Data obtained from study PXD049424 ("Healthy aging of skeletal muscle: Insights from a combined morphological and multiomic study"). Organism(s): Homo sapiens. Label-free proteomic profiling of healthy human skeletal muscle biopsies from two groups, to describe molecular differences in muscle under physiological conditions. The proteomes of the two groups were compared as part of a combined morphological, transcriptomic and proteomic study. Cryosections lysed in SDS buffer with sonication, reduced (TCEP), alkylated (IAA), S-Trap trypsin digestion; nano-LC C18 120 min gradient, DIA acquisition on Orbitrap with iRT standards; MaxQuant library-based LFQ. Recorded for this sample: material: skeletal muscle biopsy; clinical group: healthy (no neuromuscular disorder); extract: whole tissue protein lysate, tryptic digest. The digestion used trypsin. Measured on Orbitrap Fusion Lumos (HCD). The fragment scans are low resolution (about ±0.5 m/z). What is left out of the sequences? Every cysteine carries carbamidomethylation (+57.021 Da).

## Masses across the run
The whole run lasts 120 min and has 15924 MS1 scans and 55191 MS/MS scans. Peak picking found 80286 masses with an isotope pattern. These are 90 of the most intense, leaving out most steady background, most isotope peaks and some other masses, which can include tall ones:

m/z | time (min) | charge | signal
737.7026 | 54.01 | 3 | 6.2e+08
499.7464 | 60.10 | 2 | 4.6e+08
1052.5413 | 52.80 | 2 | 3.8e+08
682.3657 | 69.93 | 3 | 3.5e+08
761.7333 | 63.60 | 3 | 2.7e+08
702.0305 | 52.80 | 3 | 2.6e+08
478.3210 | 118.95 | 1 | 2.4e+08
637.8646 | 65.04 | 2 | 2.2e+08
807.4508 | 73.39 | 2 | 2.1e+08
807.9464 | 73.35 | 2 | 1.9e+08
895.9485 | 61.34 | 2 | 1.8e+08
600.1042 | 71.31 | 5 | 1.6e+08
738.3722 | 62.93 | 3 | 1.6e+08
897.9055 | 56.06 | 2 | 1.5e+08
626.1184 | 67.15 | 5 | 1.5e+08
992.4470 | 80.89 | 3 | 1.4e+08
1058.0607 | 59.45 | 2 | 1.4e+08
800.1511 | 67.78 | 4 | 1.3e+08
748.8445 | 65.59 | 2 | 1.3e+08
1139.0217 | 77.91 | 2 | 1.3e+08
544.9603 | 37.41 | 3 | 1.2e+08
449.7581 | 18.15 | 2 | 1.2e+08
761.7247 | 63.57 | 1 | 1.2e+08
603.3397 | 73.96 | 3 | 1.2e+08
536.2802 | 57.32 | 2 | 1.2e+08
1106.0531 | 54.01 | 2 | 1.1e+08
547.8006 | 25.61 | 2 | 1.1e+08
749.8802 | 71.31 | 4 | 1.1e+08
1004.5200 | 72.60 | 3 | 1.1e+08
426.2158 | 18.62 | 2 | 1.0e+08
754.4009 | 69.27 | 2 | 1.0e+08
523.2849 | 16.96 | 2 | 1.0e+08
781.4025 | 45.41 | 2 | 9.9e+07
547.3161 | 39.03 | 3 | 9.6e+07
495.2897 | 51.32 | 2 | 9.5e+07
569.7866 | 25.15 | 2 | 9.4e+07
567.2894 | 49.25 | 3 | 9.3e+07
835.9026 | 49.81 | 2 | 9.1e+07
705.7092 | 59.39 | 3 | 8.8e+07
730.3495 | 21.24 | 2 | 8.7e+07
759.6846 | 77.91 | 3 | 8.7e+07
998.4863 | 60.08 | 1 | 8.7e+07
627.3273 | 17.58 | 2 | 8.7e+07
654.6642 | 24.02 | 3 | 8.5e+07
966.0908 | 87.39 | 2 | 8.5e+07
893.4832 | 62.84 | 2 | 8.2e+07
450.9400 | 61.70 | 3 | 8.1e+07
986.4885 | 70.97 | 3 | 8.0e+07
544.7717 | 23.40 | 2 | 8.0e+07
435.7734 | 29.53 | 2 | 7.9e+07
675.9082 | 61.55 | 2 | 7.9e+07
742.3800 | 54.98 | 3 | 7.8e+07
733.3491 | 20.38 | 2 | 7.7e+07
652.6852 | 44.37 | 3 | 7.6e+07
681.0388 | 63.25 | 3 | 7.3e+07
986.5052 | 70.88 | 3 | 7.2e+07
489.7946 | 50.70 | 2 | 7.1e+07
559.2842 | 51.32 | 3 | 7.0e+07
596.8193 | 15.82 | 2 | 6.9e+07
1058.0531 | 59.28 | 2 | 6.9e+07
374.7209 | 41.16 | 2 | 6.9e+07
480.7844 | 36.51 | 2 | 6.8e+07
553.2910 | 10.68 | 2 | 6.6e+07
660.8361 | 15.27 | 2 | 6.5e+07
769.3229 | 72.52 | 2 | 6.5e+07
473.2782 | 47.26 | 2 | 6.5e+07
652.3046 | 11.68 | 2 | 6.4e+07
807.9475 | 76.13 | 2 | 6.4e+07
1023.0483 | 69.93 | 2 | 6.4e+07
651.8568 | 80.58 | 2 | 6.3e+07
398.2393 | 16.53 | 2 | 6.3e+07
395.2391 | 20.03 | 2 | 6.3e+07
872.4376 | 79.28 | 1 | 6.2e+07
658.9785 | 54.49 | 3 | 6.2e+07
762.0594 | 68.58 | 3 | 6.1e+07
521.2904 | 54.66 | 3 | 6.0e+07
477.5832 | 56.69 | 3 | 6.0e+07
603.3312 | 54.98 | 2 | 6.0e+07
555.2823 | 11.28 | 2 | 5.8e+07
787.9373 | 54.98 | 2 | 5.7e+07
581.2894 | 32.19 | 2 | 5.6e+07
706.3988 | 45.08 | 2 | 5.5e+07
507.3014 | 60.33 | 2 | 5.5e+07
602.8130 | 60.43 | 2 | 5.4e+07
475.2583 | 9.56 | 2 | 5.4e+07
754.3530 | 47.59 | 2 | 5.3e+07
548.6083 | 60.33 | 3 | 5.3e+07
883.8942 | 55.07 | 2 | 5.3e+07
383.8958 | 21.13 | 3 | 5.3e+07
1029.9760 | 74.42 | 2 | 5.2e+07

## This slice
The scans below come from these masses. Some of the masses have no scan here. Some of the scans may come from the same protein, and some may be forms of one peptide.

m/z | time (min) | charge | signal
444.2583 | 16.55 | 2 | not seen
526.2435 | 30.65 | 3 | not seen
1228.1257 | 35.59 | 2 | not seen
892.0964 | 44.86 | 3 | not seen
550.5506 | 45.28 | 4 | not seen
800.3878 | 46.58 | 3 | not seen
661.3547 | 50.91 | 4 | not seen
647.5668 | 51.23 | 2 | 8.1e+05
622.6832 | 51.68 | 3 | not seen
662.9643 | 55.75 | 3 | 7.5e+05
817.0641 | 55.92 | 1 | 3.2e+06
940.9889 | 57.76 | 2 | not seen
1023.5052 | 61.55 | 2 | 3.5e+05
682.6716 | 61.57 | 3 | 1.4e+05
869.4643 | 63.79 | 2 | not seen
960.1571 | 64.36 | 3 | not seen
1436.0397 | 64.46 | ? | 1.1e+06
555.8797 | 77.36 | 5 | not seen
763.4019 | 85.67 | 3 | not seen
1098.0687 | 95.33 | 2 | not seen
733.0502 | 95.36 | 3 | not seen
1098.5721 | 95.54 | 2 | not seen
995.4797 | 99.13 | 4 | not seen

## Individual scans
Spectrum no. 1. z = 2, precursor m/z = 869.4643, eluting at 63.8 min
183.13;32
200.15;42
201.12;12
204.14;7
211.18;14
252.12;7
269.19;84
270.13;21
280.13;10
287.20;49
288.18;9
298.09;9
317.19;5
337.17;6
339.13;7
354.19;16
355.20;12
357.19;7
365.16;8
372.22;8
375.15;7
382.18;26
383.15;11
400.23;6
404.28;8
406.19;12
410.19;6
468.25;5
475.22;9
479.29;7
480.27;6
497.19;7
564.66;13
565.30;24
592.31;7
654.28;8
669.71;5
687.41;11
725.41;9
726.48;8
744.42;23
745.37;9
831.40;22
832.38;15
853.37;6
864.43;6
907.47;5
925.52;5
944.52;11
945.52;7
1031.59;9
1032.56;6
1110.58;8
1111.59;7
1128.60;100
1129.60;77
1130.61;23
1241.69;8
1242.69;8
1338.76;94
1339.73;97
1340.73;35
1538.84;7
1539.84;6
Top candidate: AQSLPLPSLSGPDASLGK
Match confidence: 90%
Ion assignments: b(2)-NH3 at 183.13, b(2) at 200.15, y(2) at 204.14, b(3)-H2O at 269.19, b(3) at 287.20, y(3) at 317.19, a(4) at 372.22, b(4)-H2O at 382.18, b(4) at 400.23, y(4) at 404.28, y(5) at 475.22, b(5)-H2O at 479.29, b(5) at 497.19, b(6)-H2O at 592.31, y(7) at 687.41, y(8) at 744.42, y(8) iso1 at 745.37, y(9) at 831.40, y(9) iso1 at 832.38, b(9) at 907.47, y(10) at 944.52, y(10) iso1 at 945.52, y(11) at 1031.59, y(11) iso1 at 1032.56, y(12)-H2O at 1110.58, y(12) at 1128.60, y(12) iso1 at 1129.60, y(13) at 1241.69, y(14) at 1338.76, y(14) iso1 at 1339.73, y(16) at 1538.84, y(16) iso1 at 1539.84

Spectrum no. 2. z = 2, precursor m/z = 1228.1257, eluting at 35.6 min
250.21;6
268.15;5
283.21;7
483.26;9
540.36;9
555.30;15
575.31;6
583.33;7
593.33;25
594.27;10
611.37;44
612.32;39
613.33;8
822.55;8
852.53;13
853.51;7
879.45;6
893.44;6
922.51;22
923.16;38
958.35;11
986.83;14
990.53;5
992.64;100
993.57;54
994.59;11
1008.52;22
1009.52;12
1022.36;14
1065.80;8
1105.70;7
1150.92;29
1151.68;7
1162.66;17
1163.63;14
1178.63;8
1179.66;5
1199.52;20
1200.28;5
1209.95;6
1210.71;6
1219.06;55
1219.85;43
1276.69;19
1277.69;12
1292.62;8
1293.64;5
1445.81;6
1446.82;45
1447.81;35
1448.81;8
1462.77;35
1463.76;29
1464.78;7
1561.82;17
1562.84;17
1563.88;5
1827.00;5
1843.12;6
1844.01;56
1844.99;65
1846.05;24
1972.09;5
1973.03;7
Top candidate: GPSGLAGPKGANGDP[Oxidation]GRPGEPGLPGAR
Match confidence: 25%
Ion assignments: b(6) at 483.26, b(7) at 540.36, b(10) at 822.55, b(11) at 893.44, y(20)(2+) at 958.35, y(21)(2+) at 986.83, b(12)-NH3 at 990.53, y(22)(2+) at 1022.36, b(25)(2+) at 1105.70, y(25)(2+) at 1150.92, b(14)-NH3 at 1162.66, y(26)(2+) at 1199.52, prec-H2O(2+) at 1219.06, y(13) at 1276.69, y(13) iso1 at 1277.69, b(15) at 1292.62, b(15) iso1 at 1293.64, y(21) at 1973.03

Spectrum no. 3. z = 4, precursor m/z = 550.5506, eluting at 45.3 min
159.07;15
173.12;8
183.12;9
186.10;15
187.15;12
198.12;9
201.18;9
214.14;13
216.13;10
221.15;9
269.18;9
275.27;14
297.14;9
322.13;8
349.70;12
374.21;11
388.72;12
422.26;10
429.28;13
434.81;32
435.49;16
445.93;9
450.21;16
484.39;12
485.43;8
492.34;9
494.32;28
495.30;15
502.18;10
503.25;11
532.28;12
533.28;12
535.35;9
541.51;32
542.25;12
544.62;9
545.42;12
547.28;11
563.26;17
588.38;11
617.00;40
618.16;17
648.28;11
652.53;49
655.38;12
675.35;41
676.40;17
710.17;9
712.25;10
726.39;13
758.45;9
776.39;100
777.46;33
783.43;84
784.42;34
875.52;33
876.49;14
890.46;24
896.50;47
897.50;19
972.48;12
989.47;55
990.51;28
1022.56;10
Top candidate: AGLAHLYGIAGSVNVTGDEVKK
Match confidence: 99%
Ion assignments: a(3) at 214.14, y(2) at 275.27, y(3) at 374.21, y(7)(2+) at 388.72, a(5) at 422.26, b(5) at 450.21, b(10)(2+) at 484.39, y(4) at 503.25, a(6) at 535.35, b(12)-H2O(2+) at 547.28, b(6) at 563.26, y(11)(2+) at 588.38, y(12)(2+) at 617.00, y(13)(2+) at 652.53, y(6) at 675.35, y(6) iso1 at 676.40, b(7) at 726.39, y(7) at 776.39, y(7) iso1 at 777.46, b(8) at 783.43, b(8) iso1 at 784.42, y(8) or y(17)(2+) at 875.52, b(9) at 896.50, b(9) iso1 at 897.50, y(9)-NH3 at 972.48, y(9) at 989.47, y(9) iso1 at 990.51

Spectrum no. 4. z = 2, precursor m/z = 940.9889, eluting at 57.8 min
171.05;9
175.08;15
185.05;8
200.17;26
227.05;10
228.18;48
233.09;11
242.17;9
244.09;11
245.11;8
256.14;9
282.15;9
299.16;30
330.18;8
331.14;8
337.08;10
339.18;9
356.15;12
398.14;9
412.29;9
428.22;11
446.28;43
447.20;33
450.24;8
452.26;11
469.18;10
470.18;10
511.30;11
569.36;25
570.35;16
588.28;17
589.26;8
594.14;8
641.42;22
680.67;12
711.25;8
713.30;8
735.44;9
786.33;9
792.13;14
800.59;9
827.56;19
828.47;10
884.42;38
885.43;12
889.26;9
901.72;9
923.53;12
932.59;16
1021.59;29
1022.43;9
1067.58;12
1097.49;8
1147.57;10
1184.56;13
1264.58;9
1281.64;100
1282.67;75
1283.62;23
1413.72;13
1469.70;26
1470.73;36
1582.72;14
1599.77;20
Top candidate: NLALGMPYHGEEPLALR
Match confidence: 99%
Ion assignments: y(1) at 175.08, a(2) at 200.17, b(2) at 228.18, b(3)-NH3 at 282.15, b(3) at 299.16, b(4) at 412.29, b(5)-NH3 at 452.26, b(5) at 469.18, y(9)(2+) at 511.30, y(5) at 569.36, y(11)(2+) at 641.42, y(13)(2+) at 735.44, y(14)(2+) at 792.13, y(7) or y(15)(2+) at 827.56, y(8) at 884.42, y(8) iso1 at 885.43, y(9) at 1021.59, y(9) iso1 at 1022.43, y(10) at 1184.56, y(11)-NH3 at 1264.58, y(11) at 1281.64, y(11) iso1 at 1282.67, y(13) at 1469.70, y(14) at 1582.72

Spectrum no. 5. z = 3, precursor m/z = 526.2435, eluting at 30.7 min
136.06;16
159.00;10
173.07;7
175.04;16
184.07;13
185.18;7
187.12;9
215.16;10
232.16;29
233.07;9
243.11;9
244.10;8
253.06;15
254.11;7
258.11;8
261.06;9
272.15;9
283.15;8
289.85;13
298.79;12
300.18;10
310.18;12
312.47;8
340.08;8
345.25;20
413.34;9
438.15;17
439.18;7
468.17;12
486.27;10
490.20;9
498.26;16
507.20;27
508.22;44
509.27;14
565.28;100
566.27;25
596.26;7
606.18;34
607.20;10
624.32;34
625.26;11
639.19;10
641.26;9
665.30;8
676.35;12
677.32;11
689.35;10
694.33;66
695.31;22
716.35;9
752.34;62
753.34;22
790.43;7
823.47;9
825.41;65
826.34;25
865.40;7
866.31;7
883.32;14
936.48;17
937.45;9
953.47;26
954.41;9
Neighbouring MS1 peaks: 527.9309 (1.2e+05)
Top candidate: DHGQSVQMEGYLGR
Match confidence: 99%
Ion assignments: imm Y at 136.06, y(3)(2+) at 173.07, y(1) at 175.04, y(2) at 232.16, b(2) at 253.06, y(5)(2+) at 283.15, b(3) at 310.18, y(3) at 345.25, y(7)(2+) at 413.34, b(4) at 438.15, b(5)-H2O or b(9)(2+) at 507.20, y(4) at 508.22, y(4) iso1 at 509.27, y(5) at 565.28, y(5) iso1 at 566.27, a(6) at 596.26, b(6)-H2O at 606.18, b(6) at 624.32, b(6) iso1 at 625.26, y(6)-H2O at 676.35, y(6) at 694.33, y(6) iso1 at 695.31, b(7) at 752.34, b(7) iso1 at 753.34, y(7) at 825.41, y(7) iso1 at 826.34, b(8)-H2O at 865.40, b(8)-NH3 at 866.31, b(8) at 883.32, y(8) at 953.47, y(8) iso1 at 954.41

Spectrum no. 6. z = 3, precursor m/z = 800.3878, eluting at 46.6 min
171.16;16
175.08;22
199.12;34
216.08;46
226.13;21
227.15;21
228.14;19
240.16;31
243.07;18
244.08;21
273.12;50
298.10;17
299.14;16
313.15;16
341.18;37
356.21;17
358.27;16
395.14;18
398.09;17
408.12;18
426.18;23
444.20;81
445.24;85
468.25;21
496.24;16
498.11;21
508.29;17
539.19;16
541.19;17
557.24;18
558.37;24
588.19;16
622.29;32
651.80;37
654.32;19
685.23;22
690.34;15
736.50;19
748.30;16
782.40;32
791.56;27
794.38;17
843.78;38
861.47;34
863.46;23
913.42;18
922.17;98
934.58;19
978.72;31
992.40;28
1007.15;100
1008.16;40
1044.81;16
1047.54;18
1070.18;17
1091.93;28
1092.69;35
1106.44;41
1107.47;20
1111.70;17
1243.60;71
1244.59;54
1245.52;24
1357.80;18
Top candidate: TNGLGIGVNESIHNMGNGLSEER as its M+1 isotope
Match confidence: 99%
Ion assignments: y(1) at 175.08, b(2) at 216.08, b(3) at 273.12, b(5)-NH3 at 426.18, b(6)-NH3 at 539.19, y(11)(2+) at 622.29, y(6) at 690.34, prec-H2O(3+) at 794.38, y(15)(2+) at 843.78, y(8) at 861.47, y(17)(2+) at 922.17, y(18)(2+) at 978.72, y(9) at 992.40, y(19)(2+) at 1007.15, y(21)(2+) at 1091.93, y(10) at 1106.44, y(10) iso1 at 1107.47, y(11) at 1243.60, y(11) iso1 at 1244.59

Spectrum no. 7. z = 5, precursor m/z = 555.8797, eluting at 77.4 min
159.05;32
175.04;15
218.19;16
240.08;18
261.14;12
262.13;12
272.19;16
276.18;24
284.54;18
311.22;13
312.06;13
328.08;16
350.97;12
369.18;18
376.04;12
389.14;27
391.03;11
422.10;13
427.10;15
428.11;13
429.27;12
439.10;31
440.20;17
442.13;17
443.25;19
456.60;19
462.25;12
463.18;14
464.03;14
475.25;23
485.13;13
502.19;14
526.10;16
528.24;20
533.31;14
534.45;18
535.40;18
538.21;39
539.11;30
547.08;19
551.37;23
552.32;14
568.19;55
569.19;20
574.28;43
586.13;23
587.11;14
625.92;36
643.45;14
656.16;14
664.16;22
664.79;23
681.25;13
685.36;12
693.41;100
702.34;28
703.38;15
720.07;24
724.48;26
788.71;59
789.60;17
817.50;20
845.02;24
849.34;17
Top candidate: EKAQELSDWIHQLESEKFDLMAK
Match confidence: 99%
Ion assignments: imm W at 159.05, y(2) at 218.19, b(3)-H2O at 311.22, y(4) at 462.25, b(5)-H2O at 568.19, b(5)-H2O iso1 at 569.19, y(15)(3+) at 625.92, y(11)(2+) at 656.16, y(17)(3+) at 693.41, y(12)(2+) at 720.07, y(6) or b(12)-H2O(2+) at 724.48, y(13)(2+) at 788.71, y(14)(2+) at 845.02

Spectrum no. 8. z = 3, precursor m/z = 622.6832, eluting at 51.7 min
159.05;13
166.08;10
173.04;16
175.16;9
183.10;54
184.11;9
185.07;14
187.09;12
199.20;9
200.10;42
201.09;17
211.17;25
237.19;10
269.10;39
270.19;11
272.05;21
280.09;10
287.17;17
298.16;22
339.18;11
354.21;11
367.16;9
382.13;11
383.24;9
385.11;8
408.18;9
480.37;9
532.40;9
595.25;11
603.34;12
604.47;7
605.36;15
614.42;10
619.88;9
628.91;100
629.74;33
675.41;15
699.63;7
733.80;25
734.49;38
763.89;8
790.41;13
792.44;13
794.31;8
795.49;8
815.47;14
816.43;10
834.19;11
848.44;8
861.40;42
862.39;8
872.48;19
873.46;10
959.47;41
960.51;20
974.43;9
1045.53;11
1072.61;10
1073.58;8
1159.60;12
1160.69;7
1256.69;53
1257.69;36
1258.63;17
Against scan 1, the neutral mass is about 128.11 Da heavier. The peaks in common include that scan's b(2) and b(3). Moved by the same mass: scan 1's y(4) to 532.40 (y(5) here), y(5) to 603.34 (y(6) here), y(7) to 815.47 (y(8) here), y(8) to 872.48 (y(9) here), y(9) to 959.47 (y(10) here).
Top candidate: AQSLPLPSLSGPDASLGKK
Match confidence: 99%
Ion assignments: b(2)-NH3 at 183.10, b(2) at 200.10, b(3)-H2O at 269.10, b(3) at 287.17, b(4)-H2O at 382.13, y(10)(2+) at 480.37, y(5) at 532.40, y(6) at 603.34, y(13)-H2O(2+) at 619.88, y(13)(2+) at 628.91, y(15)(2+) at 733.80, y(16)(2+) at 790.41, b(8) at 794.31, y(8) at 815.47, y(17)(2+) at 834.19, y(9) at 872.48, y(9) iso1 at 873.46, y(10) at 959.47, y(10) iso1 at 960.51, y(11) at 1072.61, y(11) iso1 at 1073.58, y(12) at 1159.60, y(12) iso1 at 1160.69, y(13) at 1256.69, y(13) iso1 at 1257.69

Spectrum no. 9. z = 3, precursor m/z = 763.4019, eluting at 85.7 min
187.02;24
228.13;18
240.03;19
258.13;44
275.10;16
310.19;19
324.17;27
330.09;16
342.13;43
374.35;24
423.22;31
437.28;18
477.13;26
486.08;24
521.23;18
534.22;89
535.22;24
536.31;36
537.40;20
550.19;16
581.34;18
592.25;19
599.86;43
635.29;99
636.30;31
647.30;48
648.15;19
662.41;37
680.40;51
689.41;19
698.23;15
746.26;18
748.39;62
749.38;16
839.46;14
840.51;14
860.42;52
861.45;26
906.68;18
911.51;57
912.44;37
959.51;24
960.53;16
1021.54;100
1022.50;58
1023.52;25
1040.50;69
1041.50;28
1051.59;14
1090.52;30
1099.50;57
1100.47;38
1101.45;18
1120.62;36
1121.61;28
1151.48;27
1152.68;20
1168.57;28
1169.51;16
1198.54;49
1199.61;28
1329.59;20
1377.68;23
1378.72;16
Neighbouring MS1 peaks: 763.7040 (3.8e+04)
Top candidate: VPLILGSPEDVQEYLTCVQK
Match confidence: 99%
Ion assignments: y(2)-NH3 at 258.13, y(2) at 275.10, b(3) at 310.19, y(3) at 374.35, b(4) at 423.22, y(4) at 534.22, y(4) iso1 at 535.22, b(5) at 536.31, y(5) at 635.29, y(5) iso1 at 636.30, b(7)-H2O at 662.41, b(7) at 680.40, b(13)(2+) at 689.41, y(6) at 748.39, y(6) iso1 at 749.38, y(14)-H2O(2+) at 839.46, y(7) at 911.51, y(7) iso1 at 912.44, b(10) at 1021.54, b(10) iso1 at 1022.50, y(8) at 1040.50, y(8) iso1 at 1041.50, b(11) at 1120.62, b(11) iso1 at 1121.61, y(9)-NH3 at 1151.48, y(9)-NH3 iso1 at 1152.68, y(9) at 1168.57, y(9) iso1 at 1169.51, b(13) at 1377.68, b(13) iso1 at 1378.72

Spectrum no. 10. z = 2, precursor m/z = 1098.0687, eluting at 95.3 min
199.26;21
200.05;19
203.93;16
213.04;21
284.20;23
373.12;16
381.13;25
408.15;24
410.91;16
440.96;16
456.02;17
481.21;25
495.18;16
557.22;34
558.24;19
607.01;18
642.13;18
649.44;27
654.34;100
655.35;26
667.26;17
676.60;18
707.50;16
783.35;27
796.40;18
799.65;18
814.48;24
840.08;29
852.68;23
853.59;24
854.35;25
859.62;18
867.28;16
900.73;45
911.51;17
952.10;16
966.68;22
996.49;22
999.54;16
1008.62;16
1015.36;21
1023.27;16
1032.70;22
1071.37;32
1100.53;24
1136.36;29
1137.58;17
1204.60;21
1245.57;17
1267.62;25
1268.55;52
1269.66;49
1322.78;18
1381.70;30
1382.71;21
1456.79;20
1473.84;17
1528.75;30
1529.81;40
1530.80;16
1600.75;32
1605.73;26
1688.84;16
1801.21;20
Top candidate: TPGGPVSAFLGIPFAEPPMGPR
Match confidence: 90%
Ion assignments: a(6) at 481.21, y(5) at 557.22, b(8)-H2O at 649.44, y(6) at 654.34, y(6) iso1 at 655.35, b(8) at 667.26, y(7) at 783.35, b(9)-H2O at 796.40, b(9) at 814.48, y(8) at 854.35, y(12) at 1268.55, y(12) iso1 at 1269.66, y(13) at 1381.70, y(13) iso1 at 1382.71, y(14) at 1528.75

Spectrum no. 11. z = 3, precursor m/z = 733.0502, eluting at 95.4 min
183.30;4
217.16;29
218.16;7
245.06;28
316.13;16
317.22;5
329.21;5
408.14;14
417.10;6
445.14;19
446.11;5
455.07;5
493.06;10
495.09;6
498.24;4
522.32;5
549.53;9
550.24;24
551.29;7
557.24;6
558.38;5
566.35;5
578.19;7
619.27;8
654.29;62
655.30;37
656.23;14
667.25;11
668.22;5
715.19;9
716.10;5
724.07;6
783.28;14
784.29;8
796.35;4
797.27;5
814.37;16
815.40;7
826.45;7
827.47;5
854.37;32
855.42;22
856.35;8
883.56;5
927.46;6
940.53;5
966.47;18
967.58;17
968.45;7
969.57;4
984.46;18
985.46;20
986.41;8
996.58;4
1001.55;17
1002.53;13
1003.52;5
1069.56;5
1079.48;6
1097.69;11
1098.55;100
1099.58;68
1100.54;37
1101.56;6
Top candidate: TPGGPVSAFLGIPFAEPPMGPR as its M+2 isotope
Match confidence: 99%
Ion assignments: y(3) at 329.21, b(11)(2+) at 493.06, b(12)(2+) at 549.53, y(10)(2+) at 550.24, y(5) at 557.24, b(7)-H2O at 578.19, y(6) at 654.29, b(8) at 667.25, b(8) iso1 at 668.22, y(7) at 783.28, y(7) iso1 at 784.29, b(9)-H2O at 796.35, b(9) at 814.37, b(9) iso1 at 815.40, y(8) at 854.37, y(8) iso1 at 855.42, b(10) at 927.46, b(11)-H2O at 966.47, b(11) at 984.46, y(9) at 1001.55, y(9) iso1 at 1002.53, b(12) at 1097.69, y(10) at 1098.55, y(10) iso1 at 1099.58

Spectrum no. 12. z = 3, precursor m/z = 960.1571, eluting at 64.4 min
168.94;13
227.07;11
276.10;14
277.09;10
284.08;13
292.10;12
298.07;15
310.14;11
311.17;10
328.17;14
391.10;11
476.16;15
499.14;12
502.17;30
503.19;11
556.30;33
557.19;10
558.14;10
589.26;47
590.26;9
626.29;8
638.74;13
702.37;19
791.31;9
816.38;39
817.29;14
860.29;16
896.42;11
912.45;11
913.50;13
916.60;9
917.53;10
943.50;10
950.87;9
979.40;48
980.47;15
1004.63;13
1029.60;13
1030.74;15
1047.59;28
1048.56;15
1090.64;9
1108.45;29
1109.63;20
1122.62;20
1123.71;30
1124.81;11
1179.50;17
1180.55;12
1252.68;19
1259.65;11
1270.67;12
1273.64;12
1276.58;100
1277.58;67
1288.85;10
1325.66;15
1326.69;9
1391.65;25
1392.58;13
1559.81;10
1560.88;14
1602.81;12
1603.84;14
Top candidate: YKPSSLR[Deamidated]TLPETLDPAEYNISPETR
Match confidence: 90%
Ion assignments: y(2) at 276.10, b(2) at 292.10, b(4) at 476.16, y(4) at 502.17, y(4) iso1 at 503.19, y(5) at 589.26, y(5) iso1 at 590.26, y(11)(2+) at 638.74, y(6) at 702.37, y(7) at 816.38, y(7) iso1 at 817.29, y(16)(2+) at 916.60, b(17)(2+) at 950.87, y(8) at 979.40, y(8) iso1 at 980.47, b(9)-H2O at 1029.60, b(9) at 1047.59, b(9) iso1 at 1048.56, y(9) at 1108.45, y(9) iso1 at 1109.63, y(10) at 1179.50, y(10) iso1 at 1180.55, b(11) at 1273.64, y(11) at 1276.58, y(11) iso1 at 1277.58, y(12) at 1391.65, y(12) iso1 at 1392.58, b(14) at 1602.81, b(14) iso1 at 1603.84

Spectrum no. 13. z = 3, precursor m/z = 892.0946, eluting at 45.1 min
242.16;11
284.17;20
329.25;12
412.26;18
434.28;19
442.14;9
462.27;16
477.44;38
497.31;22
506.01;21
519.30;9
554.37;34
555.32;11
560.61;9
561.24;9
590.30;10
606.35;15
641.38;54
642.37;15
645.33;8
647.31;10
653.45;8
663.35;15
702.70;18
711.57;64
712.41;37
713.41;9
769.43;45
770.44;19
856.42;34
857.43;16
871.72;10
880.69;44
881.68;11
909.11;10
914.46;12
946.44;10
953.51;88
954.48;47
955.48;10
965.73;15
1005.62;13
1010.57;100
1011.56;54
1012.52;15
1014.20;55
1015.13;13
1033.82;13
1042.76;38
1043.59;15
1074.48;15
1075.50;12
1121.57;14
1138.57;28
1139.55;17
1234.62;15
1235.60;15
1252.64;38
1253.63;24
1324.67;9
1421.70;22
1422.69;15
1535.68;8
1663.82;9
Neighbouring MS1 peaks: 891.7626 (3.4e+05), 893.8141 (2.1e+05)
Top candidate: ECGKM[Oxidation]FSGTANLKIHQNIHSEEK
Match confidence: 40%
Ion assignments: y(14)(3+) at 554.37, y(9)(2+) at 561.24, b(17)(3+) at 645.33, b(6) at 769.43, b(6) iso1 at 770.44, y(7) or b(7) at 856.42, y(17)(2+) at 953.51, b(9) at 1014.20, b(9) iso1 at 1015.13, y(9) at 1121.57, y(10) at 1234.62, y(10) iso1 at 1235.60, b(14)-H2O at 1535.68

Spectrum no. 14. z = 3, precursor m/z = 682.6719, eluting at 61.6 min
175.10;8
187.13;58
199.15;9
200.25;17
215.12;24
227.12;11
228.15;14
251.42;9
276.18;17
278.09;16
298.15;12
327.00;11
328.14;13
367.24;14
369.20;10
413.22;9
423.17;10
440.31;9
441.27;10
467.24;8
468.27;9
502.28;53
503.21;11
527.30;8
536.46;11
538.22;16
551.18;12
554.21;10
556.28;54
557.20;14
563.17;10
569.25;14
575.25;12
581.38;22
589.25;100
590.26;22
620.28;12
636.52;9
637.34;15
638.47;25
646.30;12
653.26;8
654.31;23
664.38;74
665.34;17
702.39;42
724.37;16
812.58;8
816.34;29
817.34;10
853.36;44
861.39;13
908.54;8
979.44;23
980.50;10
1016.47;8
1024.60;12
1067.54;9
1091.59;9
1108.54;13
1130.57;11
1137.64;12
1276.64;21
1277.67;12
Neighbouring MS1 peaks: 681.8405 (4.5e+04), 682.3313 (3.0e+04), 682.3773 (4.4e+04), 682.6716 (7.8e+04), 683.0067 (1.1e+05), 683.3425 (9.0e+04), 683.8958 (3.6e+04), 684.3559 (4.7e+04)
Relative to scan 12, this peptide measures about 832.46 Da lighter. Shared peaks include that scan's y(2), y(4), y(5), y(6), y(7), y(8), y(9) and y(11). Moved by the same mass: that scan's b(9) to 215.12 (b(2) here), b(11) to 441.27 (b(4) here).
Top candidate: TLPETLDPAEYNISPETR
Match confidence: 99%
Ion assignments: y(1) at 175.10, a(2) at 187.13, b(2) at 215.12, y(2) at 276.18, a(4) at 413.22, b(4)-H2O at 423.17, b(4) at 441.27, y(4) at 502.28, y(4) iso1 at 503.21, y(10)-H2O(2+) at 581.38, y(5) at 589.25, b(6)-H2O at 637.34, y(6) at 702.39, b(15)-H2O(2+) at 812.58, y(7) at 816.34, y(7) iso1 at 817.34, y(8) at 979.44, y(8) iso1 at 980.50, b(10) at 1067.54, y(9) at 1108.54, y(11) at 1276.64, y(11) iso1 at 1277.67

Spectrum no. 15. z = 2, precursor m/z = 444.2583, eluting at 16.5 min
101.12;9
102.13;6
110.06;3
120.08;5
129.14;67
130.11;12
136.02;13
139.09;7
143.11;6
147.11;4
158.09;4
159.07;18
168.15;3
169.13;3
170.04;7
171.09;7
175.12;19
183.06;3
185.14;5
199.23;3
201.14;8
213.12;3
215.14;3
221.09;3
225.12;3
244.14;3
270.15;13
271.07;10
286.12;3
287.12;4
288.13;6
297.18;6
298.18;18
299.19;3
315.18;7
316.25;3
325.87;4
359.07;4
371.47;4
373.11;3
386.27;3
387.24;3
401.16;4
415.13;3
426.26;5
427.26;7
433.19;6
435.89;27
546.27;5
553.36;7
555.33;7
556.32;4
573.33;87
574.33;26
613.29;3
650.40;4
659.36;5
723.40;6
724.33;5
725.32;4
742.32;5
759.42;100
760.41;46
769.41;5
Top candidate: KWEGVLR
Match confidence: 85%
Ion assignments: a(1) at 101.12, y(1)-NH3 at 158.09, imm W at 159.07, y(1) at 175.12, y(2)-H2O at 270.15, y(2) at 288.13, b(2)-H2O at 297.18, b(2)-NH3 at 298.18, b(2) at 315.18, y(3) at 387.24, y(5)-H2O at 555.33, y(5) at 573.33, y(5) iso1 at 574.33, y(6) at 759.42, y(6) iso1 at 760.41

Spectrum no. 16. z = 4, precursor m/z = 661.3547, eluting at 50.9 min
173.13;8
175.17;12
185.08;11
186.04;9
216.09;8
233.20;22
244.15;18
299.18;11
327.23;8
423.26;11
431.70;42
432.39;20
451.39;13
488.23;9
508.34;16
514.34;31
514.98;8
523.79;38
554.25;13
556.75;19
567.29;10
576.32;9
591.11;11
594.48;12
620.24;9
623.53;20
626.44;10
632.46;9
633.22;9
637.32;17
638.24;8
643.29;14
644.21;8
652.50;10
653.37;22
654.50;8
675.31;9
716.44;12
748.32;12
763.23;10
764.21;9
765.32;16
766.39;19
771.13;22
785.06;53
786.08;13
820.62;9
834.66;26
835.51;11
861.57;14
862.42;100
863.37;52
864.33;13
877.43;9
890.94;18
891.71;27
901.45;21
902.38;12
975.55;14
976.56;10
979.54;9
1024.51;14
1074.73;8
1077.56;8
Top candidate: TRPAQVLVNHEWHVLPQESVFR
Match confidence: 99%
Ion assignments: y(1) at 175.17, y(7)(2+) at 431.70, y(8)(2+) at 488.23, y(4) at 508.34, b(13)(3+) at 523.79, b(5) at 554.25, b(11)(2+) at 623.53, y(5) at 637.32, y(5) iso1 at 638.24, b(6) at 653.37, b(6) iso1 at 654.50, b(12)(2+) at 716.44, y(6)-NH3 at 748.32, y(6) at 765.32, b(7) at 766.39, b(13)(2+) at 785.06, b(14)(2+) at 834.66, y(7) at 862.42, y(7) iso1 at 863.37, b(15)(2+) at 890.94, y(8) at 975.55, y(8) iso1 at 976.56, b(9) at 979.54, y(9) at 1074.73

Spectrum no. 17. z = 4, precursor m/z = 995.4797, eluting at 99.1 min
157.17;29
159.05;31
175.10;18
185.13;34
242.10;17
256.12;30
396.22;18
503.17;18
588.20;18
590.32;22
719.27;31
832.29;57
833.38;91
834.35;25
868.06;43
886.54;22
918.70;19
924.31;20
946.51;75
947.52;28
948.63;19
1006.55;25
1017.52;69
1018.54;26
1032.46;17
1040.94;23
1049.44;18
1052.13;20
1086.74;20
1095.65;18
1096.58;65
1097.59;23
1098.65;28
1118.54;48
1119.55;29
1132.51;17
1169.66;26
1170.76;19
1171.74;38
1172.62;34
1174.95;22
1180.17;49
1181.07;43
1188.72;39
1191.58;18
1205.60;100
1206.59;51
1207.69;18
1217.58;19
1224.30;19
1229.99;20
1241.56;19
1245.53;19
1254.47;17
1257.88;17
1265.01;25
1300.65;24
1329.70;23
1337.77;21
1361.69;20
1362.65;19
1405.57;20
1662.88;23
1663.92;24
Top candidate: LSNGSEWLFHGKDEEEMLSWLQGVSTAINESQSIR as its M+1 isotope
Match confidence: 55%
Other contenders: LSN[Deamidated]GSEWLFHGKDEEEMLSWLQGVSTAINESQSIR, 10%; LSNGSEWLFHGKDEEEMLSWLQ[Deamidated]GVSTAINESQSIR, 5%
Ion assignments (first sequence): y(1)-H2O at 157.17, imm W at 159.05, y(1) at 175.10, y(4) at 503.17, b(6) at 588.20, y(5) at 590.32, y(6) at 719.27, y(7) at 833.38, y(7) iso1 at 834.35, y(8) at 946.51, y(8) iso1 at 947.52, y(9) at 1017.52, y(9) iso1 at 1018.54, b(28)(3+) at 1049.44, b(18)(2+) at 1052.13, b(19)(2+) at 1095.65, y(10) at 1118.54, y(10) iso1 at 1119.55, b(10) at 1171.74, b(10) iso1 at 1172.62, b(20)(2+) at 1188.72, y(11) at 1205.60, y(11) iso1 at 1206.59, b(23)(2+) at 1337.77, y(13) at 1361.69, y(13) iso1 at 1362.65

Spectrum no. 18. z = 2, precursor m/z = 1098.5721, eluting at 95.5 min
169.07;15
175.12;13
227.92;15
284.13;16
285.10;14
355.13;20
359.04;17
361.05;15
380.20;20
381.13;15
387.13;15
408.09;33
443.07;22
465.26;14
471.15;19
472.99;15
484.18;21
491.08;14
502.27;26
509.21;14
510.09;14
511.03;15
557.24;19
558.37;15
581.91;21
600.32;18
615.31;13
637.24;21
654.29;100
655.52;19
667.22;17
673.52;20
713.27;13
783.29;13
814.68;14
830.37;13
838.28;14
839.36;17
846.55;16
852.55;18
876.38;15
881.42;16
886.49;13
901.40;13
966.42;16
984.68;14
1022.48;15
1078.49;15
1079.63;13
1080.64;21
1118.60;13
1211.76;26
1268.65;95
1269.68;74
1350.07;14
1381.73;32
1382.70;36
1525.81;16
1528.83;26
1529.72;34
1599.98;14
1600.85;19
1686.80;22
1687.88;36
Top candidate: TPGGPVSAFLGIPFAEPPMGPR as its M+1 isotope
Match confidence: 90%
Ion assignments: y(1) at 175.12, b(6) at 509.21, y(5) at 557.24, y(6)-NH3 at 637.24, y(6) at 654.29, b(8) at 667.22, y(7) at 783.29, b(11)-H2O at 966.42, y(11) at 1211.76, y(12) at 1268.65, y(12) iso1 at 1269.68, y(13) at 1381.73, y(14) at 1528.83, y(15) at 1599.98, y(16) at 1686.80

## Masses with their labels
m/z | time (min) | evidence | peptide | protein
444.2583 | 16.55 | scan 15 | KWEGVLR | -
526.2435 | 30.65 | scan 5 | DHGQSVQMEGYLGR | SPTB
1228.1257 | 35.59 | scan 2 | GPSGLAGPKGANGDP[Oxidation]GRPGEPGLPGAR (only a guess) | COL2A1, if the peptide is right
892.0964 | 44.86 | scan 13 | ECGKM[Oxidation]FSGTANLKIHQNIHSEEK (only a guess) | -
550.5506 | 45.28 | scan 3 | AGLAHLYGIAGSVNVTGDEVKK | FBP2
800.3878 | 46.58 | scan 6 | TNGLGIGVNESIHNMGNGLSEER as its M+1 isotope | PALMD
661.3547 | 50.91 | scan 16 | TRPAQVLVNHEWHVLPQESVFR | ACHE
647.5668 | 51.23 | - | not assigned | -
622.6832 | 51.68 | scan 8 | AQSLPLPSLSGPDASLGKK | SPTB
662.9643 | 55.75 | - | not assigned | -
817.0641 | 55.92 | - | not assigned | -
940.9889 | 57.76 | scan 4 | NLALGMPYHGEEPLALR | SPTB
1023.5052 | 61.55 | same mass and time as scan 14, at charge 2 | TLPETLDPAEYNISPETR | NDUFB4
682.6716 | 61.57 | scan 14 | TLPETLDPAEYNISPETR | NDUFB4
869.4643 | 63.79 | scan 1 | AQSLPLPSLSGPDASLGK | SPTB
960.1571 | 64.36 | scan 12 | YKPSSLR[Deamidated]TLPETLDPAEYNISPETR | NDUFB4
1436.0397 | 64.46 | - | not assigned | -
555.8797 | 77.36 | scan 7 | EKAQELSDWIHQLESEKFDLMAK | TNNT1
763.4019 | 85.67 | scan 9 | VPLILGSPEDVQEYLTCVQK | FBP2
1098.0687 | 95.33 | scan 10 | TPGGPVSAFLGIPFAEPPMGPR | ACHE
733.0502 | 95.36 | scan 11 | TPGGPVSAFLGIPFAEPPMGPR as its M+2 isotope | ACHE
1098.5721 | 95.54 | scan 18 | TPGGPVSAFLGIPFAEPPMGPR as its M+1 isotope | ACHE
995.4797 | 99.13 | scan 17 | LSNGSEWLFHGKDEEEMLSWLQGVSTAINESQSIR as its M+1 isotope (uncertain) | SPTB, if the peptide is right

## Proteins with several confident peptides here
- Scans 1, 4, 5 and 8: 4 peptides of Isoform 2 of Spectrin beta chain, erythrocytic (SPTB, P11277-2). These scans cover residues 2174-2187, 2223-2239 and 2297-2315 of its 2328 residues. Scan 17 may belong here too.
- Scans 3 and 9: 2 peptides of Fructose-1,6-bisphosphatase isozyme 2 (FBP2, O00757). These scans cover residues 52-73 and 315-334 of its 339 residues.
- Scans 10, 11, 16 and 18: 2 peptides of Acetylcholinesterase (ACHE, P22303). These scans cover residues 55-76 and 306-327 of its 614 residues.
- Scans 12 and 14: 2 peptides of NADH dehydrogenase [ubiquinone] 1 beta subcomplex subunit 4 (NDUFB4, O95168). These scans cover residues 6-30 of its 129 residues.